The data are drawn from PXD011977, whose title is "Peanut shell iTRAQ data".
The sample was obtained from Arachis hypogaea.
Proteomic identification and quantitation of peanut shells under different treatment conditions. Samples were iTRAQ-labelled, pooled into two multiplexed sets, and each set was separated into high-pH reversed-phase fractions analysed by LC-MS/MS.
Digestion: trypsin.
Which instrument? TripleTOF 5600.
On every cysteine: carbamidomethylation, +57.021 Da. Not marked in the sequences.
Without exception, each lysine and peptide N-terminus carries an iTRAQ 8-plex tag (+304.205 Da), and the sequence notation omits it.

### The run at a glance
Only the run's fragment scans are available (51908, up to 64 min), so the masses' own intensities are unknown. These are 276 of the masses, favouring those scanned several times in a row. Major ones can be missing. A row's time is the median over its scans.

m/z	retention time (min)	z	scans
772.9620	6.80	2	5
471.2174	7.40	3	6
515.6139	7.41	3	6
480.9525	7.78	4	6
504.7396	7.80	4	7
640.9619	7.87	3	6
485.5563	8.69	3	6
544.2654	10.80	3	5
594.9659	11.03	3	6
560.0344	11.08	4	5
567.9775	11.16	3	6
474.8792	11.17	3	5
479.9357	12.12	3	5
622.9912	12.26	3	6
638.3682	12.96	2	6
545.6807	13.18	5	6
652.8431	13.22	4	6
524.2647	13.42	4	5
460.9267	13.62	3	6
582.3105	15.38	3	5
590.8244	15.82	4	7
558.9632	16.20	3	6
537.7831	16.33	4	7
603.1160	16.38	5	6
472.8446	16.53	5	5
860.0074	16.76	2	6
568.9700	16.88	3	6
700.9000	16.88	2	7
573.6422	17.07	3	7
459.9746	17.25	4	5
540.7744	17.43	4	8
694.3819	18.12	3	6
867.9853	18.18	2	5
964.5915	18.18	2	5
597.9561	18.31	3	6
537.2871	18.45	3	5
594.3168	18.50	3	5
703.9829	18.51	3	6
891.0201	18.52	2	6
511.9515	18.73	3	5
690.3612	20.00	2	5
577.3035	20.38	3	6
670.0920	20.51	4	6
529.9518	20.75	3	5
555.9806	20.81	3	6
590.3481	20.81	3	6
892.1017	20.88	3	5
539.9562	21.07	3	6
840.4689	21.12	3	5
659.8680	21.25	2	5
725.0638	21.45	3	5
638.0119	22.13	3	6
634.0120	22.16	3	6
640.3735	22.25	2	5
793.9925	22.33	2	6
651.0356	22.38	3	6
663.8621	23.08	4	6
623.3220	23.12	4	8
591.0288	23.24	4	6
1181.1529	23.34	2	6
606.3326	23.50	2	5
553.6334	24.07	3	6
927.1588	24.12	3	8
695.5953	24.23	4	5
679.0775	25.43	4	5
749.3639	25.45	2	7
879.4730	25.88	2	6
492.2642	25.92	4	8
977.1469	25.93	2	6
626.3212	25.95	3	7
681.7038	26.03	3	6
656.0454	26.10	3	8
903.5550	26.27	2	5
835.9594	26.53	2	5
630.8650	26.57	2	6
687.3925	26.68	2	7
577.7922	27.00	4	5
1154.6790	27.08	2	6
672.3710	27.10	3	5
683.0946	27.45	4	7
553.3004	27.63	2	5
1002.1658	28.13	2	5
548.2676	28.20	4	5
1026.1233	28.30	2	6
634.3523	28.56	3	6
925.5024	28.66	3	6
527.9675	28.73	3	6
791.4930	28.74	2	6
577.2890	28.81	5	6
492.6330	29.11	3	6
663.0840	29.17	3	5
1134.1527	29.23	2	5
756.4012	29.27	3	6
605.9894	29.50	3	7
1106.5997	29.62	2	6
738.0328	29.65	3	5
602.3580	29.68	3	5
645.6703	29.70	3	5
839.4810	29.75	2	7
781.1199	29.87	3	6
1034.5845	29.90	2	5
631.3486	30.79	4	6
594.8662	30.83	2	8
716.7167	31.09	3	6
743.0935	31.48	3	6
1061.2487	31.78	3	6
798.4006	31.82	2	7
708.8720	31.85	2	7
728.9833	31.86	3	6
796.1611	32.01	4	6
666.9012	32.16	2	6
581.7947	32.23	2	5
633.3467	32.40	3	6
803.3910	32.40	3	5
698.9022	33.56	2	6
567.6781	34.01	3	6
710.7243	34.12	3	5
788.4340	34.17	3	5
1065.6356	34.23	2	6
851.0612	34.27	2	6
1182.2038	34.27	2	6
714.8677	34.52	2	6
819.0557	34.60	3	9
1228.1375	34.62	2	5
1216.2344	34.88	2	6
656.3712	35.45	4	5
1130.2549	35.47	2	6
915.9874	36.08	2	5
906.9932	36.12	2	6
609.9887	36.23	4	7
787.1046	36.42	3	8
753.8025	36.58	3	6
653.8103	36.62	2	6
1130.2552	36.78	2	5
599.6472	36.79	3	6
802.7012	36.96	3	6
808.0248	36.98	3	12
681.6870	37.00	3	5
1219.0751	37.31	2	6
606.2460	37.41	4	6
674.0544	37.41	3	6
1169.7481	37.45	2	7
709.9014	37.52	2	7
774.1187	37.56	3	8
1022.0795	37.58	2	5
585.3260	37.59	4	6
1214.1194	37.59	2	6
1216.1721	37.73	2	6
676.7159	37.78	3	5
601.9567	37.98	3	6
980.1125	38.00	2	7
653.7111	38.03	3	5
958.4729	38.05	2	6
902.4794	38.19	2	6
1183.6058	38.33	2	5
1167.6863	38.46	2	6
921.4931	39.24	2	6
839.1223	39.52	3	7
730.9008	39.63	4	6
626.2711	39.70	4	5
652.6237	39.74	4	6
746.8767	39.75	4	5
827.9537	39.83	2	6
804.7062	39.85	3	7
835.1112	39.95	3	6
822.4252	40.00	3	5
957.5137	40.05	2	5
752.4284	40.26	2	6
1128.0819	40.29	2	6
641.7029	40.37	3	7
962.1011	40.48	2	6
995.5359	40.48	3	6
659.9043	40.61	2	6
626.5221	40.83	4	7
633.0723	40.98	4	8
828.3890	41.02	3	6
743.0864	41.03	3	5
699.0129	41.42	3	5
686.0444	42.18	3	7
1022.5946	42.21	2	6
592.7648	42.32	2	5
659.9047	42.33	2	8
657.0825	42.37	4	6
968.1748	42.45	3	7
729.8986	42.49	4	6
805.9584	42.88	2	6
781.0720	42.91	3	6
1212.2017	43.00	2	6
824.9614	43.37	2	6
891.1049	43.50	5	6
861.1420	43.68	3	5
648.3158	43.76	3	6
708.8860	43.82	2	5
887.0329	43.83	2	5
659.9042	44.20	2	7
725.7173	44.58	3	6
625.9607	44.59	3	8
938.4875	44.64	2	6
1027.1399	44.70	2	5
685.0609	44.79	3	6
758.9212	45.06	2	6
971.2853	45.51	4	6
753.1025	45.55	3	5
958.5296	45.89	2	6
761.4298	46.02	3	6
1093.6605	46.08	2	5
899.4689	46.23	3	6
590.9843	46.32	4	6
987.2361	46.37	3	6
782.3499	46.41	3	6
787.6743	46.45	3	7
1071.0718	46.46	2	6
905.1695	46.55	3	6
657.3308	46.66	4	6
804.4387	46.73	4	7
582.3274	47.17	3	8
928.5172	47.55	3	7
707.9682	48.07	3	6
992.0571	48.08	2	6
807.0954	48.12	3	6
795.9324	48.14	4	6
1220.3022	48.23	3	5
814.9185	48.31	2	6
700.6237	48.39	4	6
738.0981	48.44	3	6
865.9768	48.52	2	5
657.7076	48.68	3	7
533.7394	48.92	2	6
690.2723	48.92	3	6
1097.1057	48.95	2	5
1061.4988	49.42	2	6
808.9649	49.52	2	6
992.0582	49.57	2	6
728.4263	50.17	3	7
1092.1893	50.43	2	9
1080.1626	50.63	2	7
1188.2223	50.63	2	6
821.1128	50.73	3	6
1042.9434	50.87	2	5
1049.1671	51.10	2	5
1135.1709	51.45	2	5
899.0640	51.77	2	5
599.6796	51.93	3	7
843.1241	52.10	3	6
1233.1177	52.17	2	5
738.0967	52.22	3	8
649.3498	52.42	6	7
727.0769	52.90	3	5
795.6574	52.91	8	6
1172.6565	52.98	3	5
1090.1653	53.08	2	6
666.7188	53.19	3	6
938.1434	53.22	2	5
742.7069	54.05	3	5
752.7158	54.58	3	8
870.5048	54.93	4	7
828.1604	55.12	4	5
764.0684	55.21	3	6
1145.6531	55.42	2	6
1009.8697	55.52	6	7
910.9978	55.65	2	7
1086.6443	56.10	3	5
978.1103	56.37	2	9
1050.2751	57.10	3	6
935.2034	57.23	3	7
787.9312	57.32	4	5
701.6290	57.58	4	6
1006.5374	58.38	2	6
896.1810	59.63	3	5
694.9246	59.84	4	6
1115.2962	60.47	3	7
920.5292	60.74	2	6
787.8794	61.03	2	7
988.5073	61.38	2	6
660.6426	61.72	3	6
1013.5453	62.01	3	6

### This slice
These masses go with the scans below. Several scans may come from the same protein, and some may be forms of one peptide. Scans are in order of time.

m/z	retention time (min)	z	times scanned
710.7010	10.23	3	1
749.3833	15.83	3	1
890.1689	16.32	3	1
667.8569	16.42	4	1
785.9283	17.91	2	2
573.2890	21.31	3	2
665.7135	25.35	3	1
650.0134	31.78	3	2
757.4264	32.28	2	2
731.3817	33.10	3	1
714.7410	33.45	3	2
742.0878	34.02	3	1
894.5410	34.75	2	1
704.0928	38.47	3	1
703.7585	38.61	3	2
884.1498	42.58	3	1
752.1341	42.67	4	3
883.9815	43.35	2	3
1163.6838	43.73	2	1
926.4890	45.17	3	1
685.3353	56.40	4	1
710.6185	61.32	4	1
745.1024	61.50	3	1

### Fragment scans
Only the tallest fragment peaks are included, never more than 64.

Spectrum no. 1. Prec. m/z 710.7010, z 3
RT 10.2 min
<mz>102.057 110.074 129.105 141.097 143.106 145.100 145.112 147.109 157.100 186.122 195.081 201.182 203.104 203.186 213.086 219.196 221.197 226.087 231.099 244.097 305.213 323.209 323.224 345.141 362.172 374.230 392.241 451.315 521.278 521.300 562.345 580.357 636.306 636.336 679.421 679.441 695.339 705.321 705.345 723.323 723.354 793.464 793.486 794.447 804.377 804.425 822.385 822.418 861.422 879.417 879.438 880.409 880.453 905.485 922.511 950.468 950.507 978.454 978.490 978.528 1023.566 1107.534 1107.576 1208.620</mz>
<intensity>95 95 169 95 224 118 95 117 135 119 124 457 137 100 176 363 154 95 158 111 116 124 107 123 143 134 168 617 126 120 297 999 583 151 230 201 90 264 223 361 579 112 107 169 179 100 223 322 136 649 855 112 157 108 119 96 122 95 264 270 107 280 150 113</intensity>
Peptide candidates:
1. SEDSVGVETENVEK (99%)
Annotated peaks: {"b1": 392.24, "y1": 451.32, "b2": 521.28, "y2-H2O": 562.35, "y2": 580.36, "b3": 636.31, "y3": 679.42, "b4-H2O": 705.35, "b4": 723.35, "y4": 793.46, "b5": 822.42, "b6-H2O": 861.42, "b6": 879.44, "y5-NH3": 905.49, "y5": 922.51, "a7": 950.51, "b7": 978.49, "y6": 1023.57, "b8": 1107.53}

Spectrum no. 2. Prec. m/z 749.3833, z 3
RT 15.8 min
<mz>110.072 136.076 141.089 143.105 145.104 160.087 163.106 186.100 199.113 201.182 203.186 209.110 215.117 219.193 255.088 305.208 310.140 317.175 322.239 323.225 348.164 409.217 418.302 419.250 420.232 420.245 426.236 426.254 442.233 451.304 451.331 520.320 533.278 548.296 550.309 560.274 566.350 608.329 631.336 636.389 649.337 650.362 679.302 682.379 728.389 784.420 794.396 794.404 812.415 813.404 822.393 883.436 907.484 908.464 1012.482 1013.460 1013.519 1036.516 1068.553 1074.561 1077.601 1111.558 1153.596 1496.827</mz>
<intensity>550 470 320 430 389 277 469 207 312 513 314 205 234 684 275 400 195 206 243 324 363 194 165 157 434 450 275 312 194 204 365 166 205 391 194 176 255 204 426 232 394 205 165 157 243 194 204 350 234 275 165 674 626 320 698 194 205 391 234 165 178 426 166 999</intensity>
Peptide candidates:
1. DGATYAEVVEPEDDK (99%)
Annotated peaks: {"immonium Y": 136.08, "b1": 420.25, "b3": 548.30, "y2": 566.35, "b4-H2O": 631.34, "b4": 649.34, "a5": 784.42, "b5-H2O": 794.40, "b5": 812.42, "b6": 883.44, "y5": 907.48, "b7": 1012.48, "y6": 1036.52, "b8": 1111.56}

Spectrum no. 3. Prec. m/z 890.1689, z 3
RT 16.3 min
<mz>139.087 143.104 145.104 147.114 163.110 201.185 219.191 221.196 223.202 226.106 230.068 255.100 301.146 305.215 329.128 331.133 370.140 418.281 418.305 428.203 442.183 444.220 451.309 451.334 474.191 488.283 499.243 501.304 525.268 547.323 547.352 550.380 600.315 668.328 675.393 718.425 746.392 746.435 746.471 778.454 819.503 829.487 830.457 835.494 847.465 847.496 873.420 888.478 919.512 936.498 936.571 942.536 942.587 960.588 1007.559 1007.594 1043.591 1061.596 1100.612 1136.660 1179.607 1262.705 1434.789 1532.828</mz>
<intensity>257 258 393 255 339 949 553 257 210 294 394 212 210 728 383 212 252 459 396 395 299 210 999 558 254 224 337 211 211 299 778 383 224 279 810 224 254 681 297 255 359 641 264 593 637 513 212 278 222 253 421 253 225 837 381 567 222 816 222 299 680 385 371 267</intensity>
Peptide candidates:
1. LEQATITGGSGNVEATGNNVK (99%)
Annotated peaks: {"intact tag": 305.22, "y1": 451.31, "y2": 550.38, "b3": 675.39, "b4": 746.44, "b5-H2O": 829.49, "b5-NH3": 830.46, "y5": 835.49, "b5": 847.50, "y6-NH3": 919.51, "y7": 1007.59, "b7-H2O": 1043.59, "b7": 1061.60, "b8-H2O": 1100.61, "b10": 1262.71, "b13": 1532.83}

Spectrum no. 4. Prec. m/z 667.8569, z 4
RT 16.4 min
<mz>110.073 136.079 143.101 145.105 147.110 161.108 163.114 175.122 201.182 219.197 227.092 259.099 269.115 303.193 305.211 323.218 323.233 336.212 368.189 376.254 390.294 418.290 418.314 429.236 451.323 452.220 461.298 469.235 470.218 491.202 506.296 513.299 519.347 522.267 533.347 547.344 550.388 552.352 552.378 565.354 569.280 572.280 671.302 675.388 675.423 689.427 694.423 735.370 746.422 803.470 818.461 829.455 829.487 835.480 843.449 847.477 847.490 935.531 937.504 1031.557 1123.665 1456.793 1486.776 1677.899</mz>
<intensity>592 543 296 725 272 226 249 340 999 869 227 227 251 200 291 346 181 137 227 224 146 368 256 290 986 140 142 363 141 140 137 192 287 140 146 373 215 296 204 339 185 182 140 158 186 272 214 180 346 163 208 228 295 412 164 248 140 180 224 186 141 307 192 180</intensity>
Same neutral mass as scan 3, in a different charge state and at about the same time. The peaks in common include scan 3's b3, b4, b5, y2 and y5.
Peptide candidates:
1. LEQATITGGSGNVEATGNNVK (90%)
Annotated peaks: {"internal-SGN": 259.10, "intact tag": 305.21, "a1": 390.29, "b1": 418.29, "y1": 451.32, "a2": 519.35, "y2-NH3": 533.35, "b2": 547.34, "y2": 550.39, "b3": 675.39, "b4": 746.42, "y5-NH3": 818.46, "b5-H2O": 829.49, "y5": 835.48, "b5": 847.48}

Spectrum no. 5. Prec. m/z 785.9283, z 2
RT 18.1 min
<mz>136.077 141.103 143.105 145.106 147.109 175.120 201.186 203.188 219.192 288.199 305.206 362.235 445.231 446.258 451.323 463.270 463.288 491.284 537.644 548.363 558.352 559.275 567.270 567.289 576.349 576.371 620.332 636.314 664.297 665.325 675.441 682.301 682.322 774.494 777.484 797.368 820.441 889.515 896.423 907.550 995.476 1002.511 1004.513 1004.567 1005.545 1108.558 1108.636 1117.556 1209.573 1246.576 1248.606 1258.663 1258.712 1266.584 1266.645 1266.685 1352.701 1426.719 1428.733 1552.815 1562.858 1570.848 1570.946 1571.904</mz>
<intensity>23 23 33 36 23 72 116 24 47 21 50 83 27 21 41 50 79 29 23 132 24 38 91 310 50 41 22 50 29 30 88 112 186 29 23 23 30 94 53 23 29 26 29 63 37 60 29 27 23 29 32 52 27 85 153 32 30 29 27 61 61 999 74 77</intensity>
Peptide candidates:
1. GTIVVDN(+0.98)SSAFR (99%)
Annotated peaks: {"y1": 175.12, "b1": 362.24, "b2": 463.29, "a3": 548.36, "b3-H2O": 558.35, "y5": 567.29, "b3": 576.37, "y6-H2O": 664.30, "b4": 675.44, "y6": 682.32, "b5": 774.49, "b6": 889.52, "y8": 896.42, "y9": 995.48, "b7": 1004.57, "y10": 1108.56, "parent": 1570.85}

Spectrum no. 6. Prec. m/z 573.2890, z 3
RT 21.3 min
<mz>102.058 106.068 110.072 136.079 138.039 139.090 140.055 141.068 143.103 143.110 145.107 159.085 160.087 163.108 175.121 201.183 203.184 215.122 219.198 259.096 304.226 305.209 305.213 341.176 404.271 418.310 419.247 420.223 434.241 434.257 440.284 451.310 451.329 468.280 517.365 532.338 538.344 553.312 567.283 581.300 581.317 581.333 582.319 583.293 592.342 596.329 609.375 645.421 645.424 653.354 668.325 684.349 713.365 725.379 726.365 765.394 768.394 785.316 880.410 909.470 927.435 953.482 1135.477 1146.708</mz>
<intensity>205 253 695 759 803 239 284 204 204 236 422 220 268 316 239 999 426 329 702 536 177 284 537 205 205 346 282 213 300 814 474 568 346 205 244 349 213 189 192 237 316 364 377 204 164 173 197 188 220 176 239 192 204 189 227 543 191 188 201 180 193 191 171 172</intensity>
Peptide candidates:
1. YQELDPTFSGTR (99%)
Annotated peaks: {"immonium Y": 136.08, "y1": 175.12, "intact tag": 305.21, "y4": 420.22, "a1": 440.28, "b1": 468.28, "y5": 567.28, "b2": 596.33, "y6": 668.33, "b3": 725.38, "y7": 765.39, "y8": 880.41, "b5": 953.48}

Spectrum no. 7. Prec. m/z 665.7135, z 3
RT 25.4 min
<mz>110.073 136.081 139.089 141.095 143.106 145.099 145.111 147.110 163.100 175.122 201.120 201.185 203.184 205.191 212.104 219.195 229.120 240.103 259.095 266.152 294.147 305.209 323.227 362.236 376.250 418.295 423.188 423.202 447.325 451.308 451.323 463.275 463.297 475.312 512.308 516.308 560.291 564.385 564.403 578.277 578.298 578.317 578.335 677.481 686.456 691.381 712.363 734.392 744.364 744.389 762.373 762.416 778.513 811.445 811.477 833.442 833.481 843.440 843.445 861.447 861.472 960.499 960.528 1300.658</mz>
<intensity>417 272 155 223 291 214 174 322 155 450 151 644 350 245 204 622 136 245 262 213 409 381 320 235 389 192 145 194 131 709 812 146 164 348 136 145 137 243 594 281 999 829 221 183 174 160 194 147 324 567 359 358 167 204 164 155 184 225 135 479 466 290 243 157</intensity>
Peptide candidates:
1. ASDPSVVEQTLLK (99%)
Annotated peaks: {"b1": 376.25, "y1": 451.32, "b2": 463.28, "b3-H2O": 560.29, "y2": 564.40, "b3": 578.32, "y3": 677.48, "b5-H2O": 744.39, "b6-H2O": 843.45, "b6": 861.47, "b7": 960.53, "b10-H2O": 1300.66}

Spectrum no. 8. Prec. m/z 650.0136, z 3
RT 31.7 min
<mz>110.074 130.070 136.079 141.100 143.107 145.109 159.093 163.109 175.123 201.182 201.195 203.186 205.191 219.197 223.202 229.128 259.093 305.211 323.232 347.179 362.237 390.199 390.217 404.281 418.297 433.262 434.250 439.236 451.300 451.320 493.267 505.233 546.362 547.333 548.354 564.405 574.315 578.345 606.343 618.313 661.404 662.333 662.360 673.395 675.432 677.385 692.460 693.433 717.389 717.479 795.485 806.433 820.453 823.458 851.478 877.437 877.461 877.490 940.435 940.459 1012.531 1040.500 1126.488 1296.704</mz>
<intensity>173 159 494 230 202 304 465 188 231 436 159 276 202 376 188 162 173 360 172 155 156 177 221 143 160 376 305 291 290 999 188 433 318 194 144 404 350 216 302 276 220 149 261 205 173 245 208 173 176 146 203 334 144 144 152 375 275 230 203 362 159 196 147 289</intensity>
Peptide candidates:
1. ELDYDWEQLK as its M+1 isotope (98%)
Annotated peaks: {"immonium W": 159.09, "intact tag": 305.21, "b1": 434.25, "y1": 451.32, "b2": 547.33, "y2": 564.41, "b3": 662.36, "y3-NH3": 675.43, "y3": 692.46, "b5": 940.46}

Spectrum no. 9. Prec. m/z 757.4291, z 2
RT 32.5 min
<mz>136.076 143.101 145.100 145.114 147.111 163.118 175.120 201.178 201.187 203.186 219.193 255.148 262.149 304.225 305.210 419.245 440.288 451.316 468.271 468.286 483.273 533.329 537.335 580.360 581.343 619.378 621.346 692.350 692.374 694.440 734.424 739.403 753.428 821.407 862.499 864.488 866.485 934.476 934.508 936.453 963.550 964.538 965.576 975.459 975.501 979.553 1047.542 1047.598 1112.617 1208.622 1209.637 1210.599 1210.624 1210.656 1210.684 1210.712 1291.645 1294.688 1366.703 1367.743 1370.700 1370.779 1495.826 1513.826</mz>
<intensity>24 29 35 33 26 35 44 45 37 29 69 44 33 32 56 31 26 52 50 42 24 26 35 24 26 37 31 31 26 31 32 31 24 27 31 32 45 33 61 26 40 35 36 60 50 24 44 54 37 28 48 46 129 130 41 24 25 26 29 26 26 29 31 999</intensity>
Peptide candidates:
1. SASALAGIFESR as its M+1 isotope (60%)
Annotated peaks: {"y1": 175.12, "y2": 262.15, "intact tag": 305.21, "b4": 621.35, "b5": 734.42, "b7": 862.50}

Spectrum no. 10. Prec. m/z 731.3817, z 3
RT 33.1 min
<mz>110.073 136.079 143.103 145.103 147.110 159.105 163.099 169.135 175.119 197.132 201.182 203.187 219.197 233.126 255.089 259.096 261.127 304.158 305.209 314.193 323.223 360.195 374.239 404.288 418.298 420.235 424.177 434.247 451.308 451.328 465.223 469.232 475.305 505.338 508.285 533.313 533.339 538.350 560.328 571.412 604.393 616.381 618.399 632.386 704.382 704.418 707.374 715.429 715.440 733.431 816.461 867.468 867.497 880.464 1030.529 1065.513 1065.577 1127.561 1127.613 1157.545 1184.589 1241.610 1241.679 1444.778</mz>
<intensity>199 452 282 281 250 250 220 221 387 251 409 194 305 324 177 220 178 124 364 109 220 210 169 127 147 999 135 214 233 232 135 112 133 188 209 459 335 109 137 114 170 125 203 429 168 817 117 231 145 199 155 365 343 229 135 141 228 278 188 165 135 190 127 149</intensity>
Peptide candidates:
1. DLVTM(+15.99)AGGPYYPVYLGR (99%)
Annotated peaks: {"y1": 175.12, "intact tag": 305.21, "b1": 420.24, "y7^2": 434.25, "a2": 505.34, "y4": 508.29, "b2": 533.31, "a3": 604.39, "b3": 632.39, "y6": 704.42, "b4-H2O": 715.43, "b4": 733.43, "y7": 867.47, "b5": 880.46, "y8": 1030.53, "y9": 1127.56, "y10": 1184.59, "y11": 1241.61}

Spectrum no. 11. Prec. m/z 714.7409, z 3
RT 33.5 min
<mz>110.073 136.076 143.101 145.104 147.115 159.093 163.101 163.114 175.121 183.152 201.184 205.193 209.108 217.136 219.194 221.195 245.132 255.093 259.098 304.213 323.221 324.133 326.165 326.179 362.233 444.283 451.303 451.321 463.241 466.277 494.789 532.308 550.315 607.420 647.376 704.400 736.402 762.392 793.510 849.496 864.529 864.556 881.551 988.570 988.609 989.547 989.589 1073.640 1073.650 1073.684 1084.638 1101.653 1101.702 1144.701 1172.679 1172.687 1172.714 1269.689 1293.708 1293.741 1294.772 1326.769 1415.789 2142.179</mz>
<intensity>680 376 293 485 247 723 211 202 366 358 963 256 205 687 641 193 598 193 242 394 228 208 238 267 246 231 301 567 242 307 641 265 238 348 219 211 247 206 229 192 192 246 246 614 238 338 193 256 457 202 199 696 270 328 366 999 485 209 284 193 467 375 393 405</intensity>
Peptide candidates:
1. GSTWIPIFDVDKR (90%)
Annotated peaks: {"immonium W": 159.09, "y1": 175.12, "y2^2": 304.21, "b1": 362.23, "b3-H2O": 532.31, "b3": 550.32, "y2": 607.42, "y8^2": 647.38, "b4": 736.40, "y8": 1293.74}

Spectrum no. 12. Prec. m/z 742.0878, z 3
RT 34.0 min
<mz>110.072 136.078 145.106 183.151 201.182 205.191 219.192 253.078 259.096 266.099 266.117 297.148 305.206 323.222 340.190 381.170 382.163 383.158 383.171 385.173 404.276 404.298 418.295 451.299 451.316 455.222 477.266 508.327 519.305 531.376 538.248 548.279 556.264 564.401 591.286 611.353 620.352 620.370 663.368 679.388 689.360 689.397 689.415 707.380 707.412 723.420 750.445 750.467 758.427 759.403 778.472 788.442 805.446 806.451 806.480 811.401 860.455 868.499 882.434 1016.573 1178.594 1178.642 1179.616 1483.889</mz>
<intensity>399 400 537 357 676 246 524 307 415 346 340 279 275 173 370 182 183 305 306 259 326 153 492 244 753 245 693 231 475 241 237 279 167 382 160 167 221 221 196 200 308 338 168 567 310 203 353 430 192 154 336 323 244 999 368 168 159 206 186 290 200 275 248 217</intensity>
Peptide candidates:
1. VDTSVPIEDTIGELK (99%)
Annotated peaks: {"b1": 404.28, "y1": 451.32, "b2": 519.31, "y2": 564.40, "b3": 620.35, "a4": 679.39, "b4-H2O": 689.36, "b4": 707.38, "y11-H2O^2": 750.45, "y4": 750.47, "b5-H2O": 788.44, "b5": 806.45, "b7": 1016.57}

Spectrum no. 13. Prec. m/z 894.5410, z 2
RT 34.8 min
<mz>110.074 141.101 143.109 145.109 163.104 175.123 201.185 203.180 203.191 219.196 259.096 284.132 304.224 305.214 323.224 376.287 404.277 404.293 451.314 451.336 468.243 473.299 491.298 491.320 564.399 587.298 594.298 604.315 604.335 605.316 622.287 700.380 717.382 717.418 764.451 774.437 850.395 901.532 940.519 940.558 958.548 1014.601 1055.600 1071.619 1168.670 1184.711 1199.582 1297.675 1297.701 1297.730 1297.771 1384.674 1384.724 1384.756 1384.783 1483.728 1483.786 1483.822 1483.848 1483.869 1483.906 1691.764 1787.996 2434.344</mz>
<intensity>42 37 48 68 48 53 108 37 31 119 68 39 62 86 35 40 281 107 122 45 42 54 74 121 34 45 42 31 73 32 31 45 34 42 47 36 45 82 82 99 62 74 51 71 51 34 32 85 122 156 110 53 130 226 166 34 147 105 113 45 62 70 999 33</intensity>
Peptide candidates:
1. VSPGEIAILPQGFR (99%)
Annotated peaks: {"intact tag": 305.21, "a1": 376.29, "b1": 404.28, "internal-PGEIA": 468.24, "b2-H2O": 473.30, "b2": 491.32, "y5-NH3": 587.30, "y5": 604.32, "y6-NH3": 700.38, "y6": 717.42, "b5": 774.44, "y8": 901.53, "b7-H2O": 940.56, "b7": 958.55, "y9": 1014.60, "b8": 1071.62, "b9": 1184.71, "y12": 1297.73, "y13": 1384.76}

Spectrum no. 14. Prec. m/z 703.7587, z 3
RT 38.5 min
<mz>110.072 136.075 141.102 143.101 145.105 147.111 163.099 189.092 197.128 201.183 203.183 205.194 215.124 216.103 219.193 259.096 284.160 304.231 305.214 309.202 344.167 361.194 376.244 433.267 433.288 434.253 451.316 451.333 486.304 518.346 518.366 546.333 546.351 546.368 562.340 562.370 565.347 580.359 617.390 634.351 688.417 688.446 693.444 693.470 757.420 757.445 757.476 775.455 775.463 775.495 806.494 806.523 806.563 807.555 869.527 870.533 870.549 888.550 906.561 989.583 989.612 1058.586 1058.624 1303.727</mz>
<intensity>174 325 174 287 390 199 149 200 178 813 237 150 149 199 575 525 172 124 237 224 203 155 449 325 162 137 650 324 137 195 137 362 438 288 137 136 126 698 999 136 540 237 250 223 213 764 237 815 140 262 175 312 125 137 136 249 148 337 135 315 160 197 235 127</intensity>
Peptide candidates:
1. AGIAASLTSQVLIEK (99%)
Annotated peaks: {"b1": 376.24, "b2": 433.27, "y1": 451.32, "a3": 518.37, "b3": 546.35, "y2-H2O": 562.34, "y2": 580.36, "b4": 617.39, "b5": 688.42, "y3": 693.44, "b6-H2O": 757.45, "b6": 775.46, "y4": 806.52, "b7-H2O": 870.53, "b7": 888.55, "b8": 989.58, "b9-H2O": 1058.62, "b11": 1303.73}

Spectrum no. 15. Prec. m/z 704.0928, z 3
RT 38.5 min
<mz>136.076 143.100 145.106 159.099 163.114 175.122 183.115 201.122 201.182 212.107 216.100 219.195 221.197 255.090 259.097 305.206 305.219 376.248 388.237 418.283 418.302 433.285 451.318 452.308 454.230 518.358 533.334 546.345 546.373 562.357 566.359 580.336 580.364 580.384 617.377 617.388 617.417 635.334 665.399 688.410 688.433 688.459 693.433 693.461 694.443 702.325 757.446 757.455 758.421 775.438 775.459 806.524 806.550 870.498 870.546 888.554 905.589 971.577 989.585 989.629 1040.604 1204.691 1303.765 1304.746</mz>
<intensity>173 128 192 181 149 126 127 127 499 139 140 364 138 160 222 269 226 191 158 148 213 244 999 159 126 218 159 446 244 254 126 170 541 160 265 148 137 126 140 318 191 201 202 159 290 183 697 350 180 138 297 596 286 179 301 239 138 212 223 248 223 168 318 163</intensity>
Peptide candidates:
1. AGIAASLTSQVLIEK as its M+1 isotope (85%)
2. AGIAASLTSQ(+0.98)VLIEK (5%)
Annotated peaks for the first candidate: {"b1": 376.25, "y1": 451.32, "a3": 518.36, "b3": 546.35, "y2-H2O": 562.36, "y2": 580.36, "b4": 617.39, "b5": 688.43, "y3": 693.43, "y3 M+1": 694.44, "b6-H2O": 757.46, "b6": 775.46, "y4": 806.52, "b7-H2O": 870.55, "b7": 888.55, "y5": 905.59, "b8-H2O": 971.58, "b8": 989.59, "b10": 1204.69, "b11": 1303.77}

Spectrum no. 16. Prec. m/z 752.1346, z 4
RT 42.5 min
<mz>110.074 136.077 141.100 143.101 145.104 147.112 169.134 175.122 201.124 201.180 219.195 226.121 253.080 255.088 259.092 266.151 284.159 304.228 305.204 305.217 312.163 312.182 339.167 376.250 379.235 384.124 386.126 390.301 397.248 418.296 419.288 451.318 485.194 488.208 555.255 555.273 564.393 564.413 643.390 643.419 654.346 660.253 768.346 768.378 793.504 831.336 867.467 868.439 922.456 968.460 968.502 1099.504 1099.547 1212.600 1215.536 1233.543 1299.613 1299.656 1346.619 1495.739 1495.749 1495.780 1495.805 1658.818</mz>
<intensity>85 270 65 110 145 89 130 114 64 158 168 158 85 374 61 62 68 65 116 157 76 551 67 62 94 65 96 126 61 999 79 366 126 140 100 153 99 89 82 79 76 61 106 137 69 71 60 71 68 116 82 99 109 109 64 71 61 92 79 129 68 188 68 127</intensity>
Peptide candidates:
1. IPQFDGN(+0.98)GNVYPVSLMTVNVGADHR (65%)
2. IPQFDGNGNVYPVSLMTVNVGADHR as its M+1 isotope (15%)
3. IPQFDGNGN(+0.98)VYPVSLMTVNVGADHR (10%)
Annotated peaks for the first candidate: {"immonium H": 110.07, "immonium Y": 136.08, "y1": 175.12, "intact tag": 305.22, "y2": 312.18, "a1": 390.30, "internal-PVSL": 397.25, "b1": 418.30, "y5": 555.26, "b3": 643.42, "y6": 654.35, "y7": 768.38, "y9": 968.50, "y21-H2O^2": 1099.50, "y10": 1099.55, "y11": 1212.60, "y12": 1299.66, "y14": 1495.78, "y15": 1658.82}

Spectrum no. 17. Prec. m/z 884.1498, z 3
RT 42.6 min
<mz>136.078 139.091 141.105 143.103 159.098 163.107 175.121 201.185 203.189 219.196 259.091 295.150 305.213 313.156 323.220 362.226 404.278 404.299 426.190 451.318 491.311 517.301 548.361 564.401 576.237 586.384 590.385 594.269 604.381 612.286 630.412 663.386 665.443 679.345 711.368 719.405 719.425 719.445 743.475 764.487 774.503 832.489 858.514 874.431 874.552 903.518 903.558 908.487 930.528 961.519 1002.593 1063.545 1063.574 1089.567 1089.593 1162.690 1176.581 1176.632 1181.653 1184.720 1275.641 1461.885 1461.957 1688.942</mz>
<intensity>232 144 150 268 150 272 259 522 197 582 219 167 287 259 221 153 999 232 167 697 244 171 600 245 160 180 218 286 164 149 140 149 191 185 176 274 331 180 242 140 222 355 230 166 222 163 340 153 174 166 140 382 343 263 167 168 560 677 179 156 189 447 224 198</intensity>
Peptide candidates:
1. TALELACPNTVSCADILAVATR (90%)
Annotated peaks: {"y1": 175.12, "intact tag": 305.21, "y5": 517.30, "b3": 590.39, "b4": 719.43, "y7": 743.48, "y8": 858.51, "y16^2": 874.43, "b6": 903.56, "b7": 1063.57, "y10": 1089.57, "y11": 1176.58}

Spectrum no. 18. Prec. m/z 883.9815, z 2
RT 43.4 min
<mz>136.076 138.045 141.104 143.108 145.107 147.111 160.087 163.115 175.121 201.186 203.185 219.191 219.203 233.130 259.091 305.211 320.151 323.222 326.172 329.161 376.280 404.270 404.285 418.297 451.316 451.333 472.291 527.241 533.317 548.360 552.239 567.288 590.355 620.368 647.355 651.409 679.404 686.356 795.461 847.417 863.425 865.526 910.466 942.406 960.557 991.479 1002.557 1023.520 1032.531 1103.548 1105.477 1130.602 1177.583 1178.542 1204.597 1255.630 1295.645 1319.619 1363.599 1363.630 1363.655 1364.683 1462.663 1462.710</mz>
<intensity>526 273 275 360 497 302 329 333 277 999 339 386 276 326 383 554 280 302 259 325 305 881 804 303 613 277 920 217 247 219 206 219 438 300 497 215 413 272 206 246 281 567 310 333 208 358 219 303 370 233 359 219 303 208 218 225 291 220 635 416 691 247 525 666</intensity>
Peptide candidates:
1. VWWQEFDVTPR (99%)
Annotated peaks: {"y1": 175.12, "a1": 376.28, "b1": 404.29, "y4": 472.29, "b2": 590.36, "y7": 863.43, "y8": 991.48, "y9": 1177.58, "b7": 1295.65, "y10": 1363.66}

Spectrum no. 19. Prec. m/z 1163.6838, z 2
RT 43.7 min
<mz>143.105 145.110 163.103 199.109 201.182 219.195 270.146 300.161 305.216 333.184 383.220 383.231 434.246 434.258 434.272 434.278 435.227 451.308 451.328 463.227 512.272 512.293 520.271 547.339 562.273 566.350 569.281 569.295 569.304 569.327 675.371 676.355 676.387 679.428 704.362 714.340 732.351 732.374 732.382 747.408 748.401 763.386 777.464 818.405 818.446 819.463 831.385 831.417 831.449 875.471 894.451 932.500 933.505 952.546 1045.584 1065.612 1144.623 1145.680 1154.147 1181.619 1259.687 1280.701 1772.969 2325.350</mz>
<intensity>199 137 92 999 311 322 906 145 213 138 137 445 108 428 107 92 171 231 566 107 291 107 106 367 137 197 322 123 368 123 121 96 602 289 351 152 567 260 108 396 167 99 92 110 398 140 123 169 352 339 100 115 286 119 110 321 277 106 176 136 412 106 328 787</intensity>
Peptide candidates:
1. EIEARAAPMVAKK (50%)
Annotated peaks: {"b1": 434.26, "b2": 547.34, "b3": 676.39, "b4": 747.41, "b7": 1045.58}

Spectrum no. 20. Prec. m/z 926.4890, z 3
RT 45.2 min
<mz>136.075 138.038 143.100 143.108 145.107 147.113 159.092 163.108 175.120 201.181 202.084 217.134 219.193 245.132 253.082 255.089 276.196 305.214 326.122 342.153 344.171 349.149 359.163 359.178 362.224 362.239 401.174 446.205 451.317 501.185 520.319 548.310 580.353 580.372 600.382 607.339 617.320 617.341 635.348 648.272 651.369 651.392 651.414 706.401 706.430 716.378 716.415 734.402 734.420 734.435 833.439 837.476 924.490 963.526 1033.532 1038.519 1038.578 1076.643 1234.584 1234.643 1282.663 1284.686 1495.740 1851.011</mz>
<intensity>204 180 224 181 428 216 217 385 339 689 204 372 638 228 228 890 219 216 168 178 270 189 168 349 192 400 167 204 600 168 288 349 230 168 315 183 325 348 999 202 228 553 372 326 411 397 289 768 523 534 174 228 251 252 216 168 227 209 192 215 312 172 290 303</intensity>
Peptide candidates:
1. GWSVPSDSNFNPFNSWAEK (99%)
Annotated peaks: {"immonium W": 159.09, "intact tag": 305.21, "internal-SNF": 349.15, "b1": 362.24, "internal-PFNS": 446.21, "y1": 451.32, "a2": 520.32, "b2": 548.31, "y2": 580.35, "a3": 607.34, "b3-H2O": 617.34, "b3": 635.35, "y3": 651.39, "b4-H2O": 716.42, "b4": 734.42, "y4": 837.48, "b7": 1033.53, "b9": 1234.58, "y8": 1282.66, "b11": 1495.74}

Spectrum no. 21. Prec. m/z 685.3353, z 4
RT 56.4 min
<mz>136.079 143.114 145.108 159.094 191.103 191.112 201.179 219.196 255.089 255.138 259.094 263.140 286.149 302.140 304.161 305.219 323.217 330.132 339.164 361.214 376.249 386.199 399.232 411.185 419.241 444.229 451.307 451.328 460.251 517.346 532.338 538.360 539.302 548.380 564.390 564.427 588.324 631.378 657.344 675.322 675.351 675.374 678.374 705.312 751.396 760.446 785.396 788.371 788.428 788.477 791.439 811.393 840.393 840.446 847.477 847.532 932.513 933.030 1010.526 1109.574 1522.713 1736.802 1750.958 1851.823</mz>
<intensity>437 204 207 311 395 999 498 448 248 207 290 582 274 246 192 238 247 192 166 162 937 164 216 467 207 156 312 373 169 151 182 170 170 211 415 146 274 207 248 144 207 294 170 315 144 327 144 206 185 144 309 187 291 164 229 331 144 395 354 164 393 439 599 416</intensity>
Peptide candidates:
1. APDSIVDDVLAEFAADETDRER (90%)
Annotated peaks: {"y2-H2O": 286.15, "y2": 304.16, "b1": 376.25, "b3": 588.32, "b4-H2O": 657.34, "b4": 675.35, "y12^2": 705.31, "y21^3": 788.37, "y14^2": 811.39, "y13": 1522.71, "y15": 1736.80, "y16": 1851.82}

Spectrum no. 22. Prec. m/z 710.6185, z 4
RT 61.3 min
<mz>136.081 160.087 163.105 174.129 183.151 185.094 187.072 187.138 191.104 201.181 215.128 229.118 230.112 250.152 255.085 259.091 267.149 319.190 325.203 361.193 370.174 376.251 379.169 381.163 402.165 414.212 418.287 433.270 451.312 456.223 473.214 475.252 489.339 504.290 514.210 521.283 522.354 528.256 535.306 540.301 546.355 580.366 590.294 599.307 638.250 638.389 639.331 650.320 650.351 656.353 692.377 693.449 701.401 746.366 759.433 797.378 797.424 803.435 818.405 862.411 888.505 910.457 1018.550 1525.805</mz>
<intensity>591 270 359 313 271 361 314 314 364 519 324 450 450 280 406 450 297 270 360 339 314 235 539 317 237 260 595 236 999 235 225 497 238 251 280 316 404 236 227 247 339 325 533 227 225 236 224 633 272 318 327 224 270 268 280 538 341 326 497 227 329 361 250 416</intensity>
Peptide candidates:
1. SEEFIDAQVNALLSSLDIDSNVR (60%)
Annotated peaks: {"b2": 521.28, "y5": 590.29, "b3": 650.32, "y7": 818.41}

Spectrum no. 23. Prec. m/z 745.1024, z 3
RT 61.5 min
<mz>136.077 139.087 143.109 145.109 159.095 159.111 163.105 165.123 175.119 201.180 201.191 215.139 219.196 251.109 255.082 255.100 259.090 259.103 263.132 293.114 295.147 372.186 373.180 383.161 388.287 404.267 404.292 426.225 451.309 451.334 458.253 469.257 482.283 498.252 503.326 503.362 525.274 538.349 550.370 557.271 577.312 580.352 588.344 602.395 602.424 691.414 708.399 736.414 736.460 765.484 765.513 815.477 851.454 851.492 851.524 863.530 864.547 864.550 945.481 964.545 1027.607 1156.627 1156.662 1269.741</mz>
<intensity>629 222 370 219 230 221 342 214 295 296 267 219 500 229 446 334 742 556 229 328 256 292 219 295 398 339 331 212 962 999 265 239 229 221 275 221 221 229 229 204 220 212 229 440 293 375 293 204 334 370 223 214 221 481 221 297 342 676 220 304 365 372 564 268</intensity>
Peptide candidates:
1. VVVYVYELIDGEVK (99%)
Annotated peaks: {"immonium Y": 136.08, "internal-VYVY": 525.27, "b3": 602.42, "y4": 736.46, "b4": 765.48, "y5": 851.49, "b5": 864.55, "y6": 964.55, "b6": 1027.61, "b7": 1156.66, "b8": 1269.74}

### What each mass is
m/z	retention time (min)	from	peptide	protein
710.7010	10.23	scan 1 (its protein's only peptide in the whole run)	SEDSVGVETENVEK	Pentacotripeptide-repeat region of PRORP domain-containing protein (A0A444XX80) (rests on one peptide)
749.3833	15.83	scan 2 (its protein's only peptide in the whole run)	DGATYAEVVEPEDDK	Cyanobacterial aminoacyl-tRNA synthetase CAAD domain-containing protein (A0A444WW96) (rests on one peptide)
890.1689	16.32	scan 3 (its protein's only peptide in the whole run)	LEQATITGGSGNVEATGNNVK	BSD domain-containing protein (A0A445D516) (rests on one peptide)
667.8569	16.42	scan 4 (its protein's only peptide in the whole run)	LEQATITGGSGNVEATGNNVK	BSD domain-containing protein (A0A445D516) (rests on one peptide)
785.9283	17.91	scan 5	GTIVVDN(+0.98)SSAFR	aspartate-semialdehyde dehydrogenase (A0A445DNJ6)
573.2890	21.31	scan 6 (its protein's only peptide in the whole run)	YQELDPTFSGTR	Alpha-soluble NSF attachment protein (A0A445B8H1) (rests on one peptide)
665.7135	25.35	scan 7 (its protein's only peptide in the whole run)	ASDPSVVEQTLLK	C2 domain-containing protein (A0A444ZXD0) (rests on one peptide)
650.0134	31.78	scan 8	ELDYDWEQLK as its M+1 isotope	Carbamoyl phosphate synthase arginine-specific large chain, chloroplastic (A0A445CGJ6)
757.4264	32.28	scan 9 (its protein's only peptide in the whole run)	SASALAGIFESR as its M+1 isotope (uncertain)	C2 domain-containing protein (A0A444ZXD0), if the peptide is right (rests on one peptide)
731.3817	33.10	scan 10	DLVTM(+15.99)AGGPYYPVYLGR	Peroxidase (A0A444YTT6)
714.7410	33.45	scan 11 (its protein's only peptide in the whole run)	GSTWIPIFDVDKR	Rhodanese domain-containing protein (A0A445AAJ8) (rests on one peptide)
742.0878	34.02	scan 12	VDTSVPIEDTIGELK	a variant or close relative of NADP-dependent oxidoreductase domain-containing protein (A0A445CNX1)
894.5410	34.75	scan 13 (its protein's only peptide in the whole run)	VSPGEIAILPQGFR	Homogentisate 1,2-dioxygenase (A0A445A3H1) (rests on one peptide)
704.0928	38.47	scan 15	AGIAASLTSQVLIEK as its M+1 isotope	Carbamoyl phosphate synthase arginine-specific large chain, chloroplastic (A0A445CGJ6)
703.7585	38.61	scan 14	AGIAASLTSQVLIEK	Carbamoyl phosphate synthase arginine-specific large chain, chloroplastic (A0A445CGJ6)
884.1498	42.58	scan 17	TALELACPNTVSCADILAVATR	Peroxidase (A0A444YTT6)
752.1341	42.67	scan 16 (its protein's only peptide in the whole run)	IPQFDGN(+0.98)GNVYPVSLMTVNVGADHR (uncertain)	Dihydrolipoamide acetyltransferase component of pyruvate dehydrogenase complex (A0A445AWR5) (rests on one peptide)
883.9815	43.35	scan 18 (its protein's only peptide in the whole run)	VWWQEFDVTPR	B-like cyclin (A0A445DHE7) (rests on one peptide)
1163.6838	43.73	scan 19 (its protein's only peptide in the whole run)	EIEARAAPMVAKK (uncertain)	Avr9/Cf-9 rapidly elicited protein (A0A445D2V2), if the peptide is right (rests on one peptide)
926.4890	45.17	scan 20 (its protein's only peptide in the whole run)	GWSVPSDSNFNPFNSWAEK	Phytocyanin domain-containing protein (A0A445DZD0) (rests on one peptide)
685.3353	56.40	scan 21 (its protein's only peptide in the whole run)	APDSIVDDVLAEFAADETDRER	DNA polymerase (A0A444ZAB1) (rests on one peptide)
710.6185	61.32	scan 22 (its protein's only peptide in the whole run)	SEEFIDAQVNALLSSLDIDSNVR (uncertain)	Uncharacterized protein (A0A444XBF3), if the peptide is right (rests on one peptide)
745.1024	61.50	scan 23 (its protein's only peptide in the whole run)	VVVYVYELIDGEVK	Vacuolar protein sorting-associated protein 29 (A0A445C4R1) (rests on one peptide)

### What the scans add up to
- Scans 8, 14 and 15: 2 peptides of Carbamoyl phosphate synthase arginine-specific large chain, chloroplastic (Ahy_A07g036603, A0A445CGJ6). These scans cover residues 280-294 and 471-480 of its 1548 residues.
- Scans 10 and 17: 2 peptides of Peroxidase (Ahy_B06g085187, A0A444YTT6). These scans cover residues 108-146 of its 325 residues.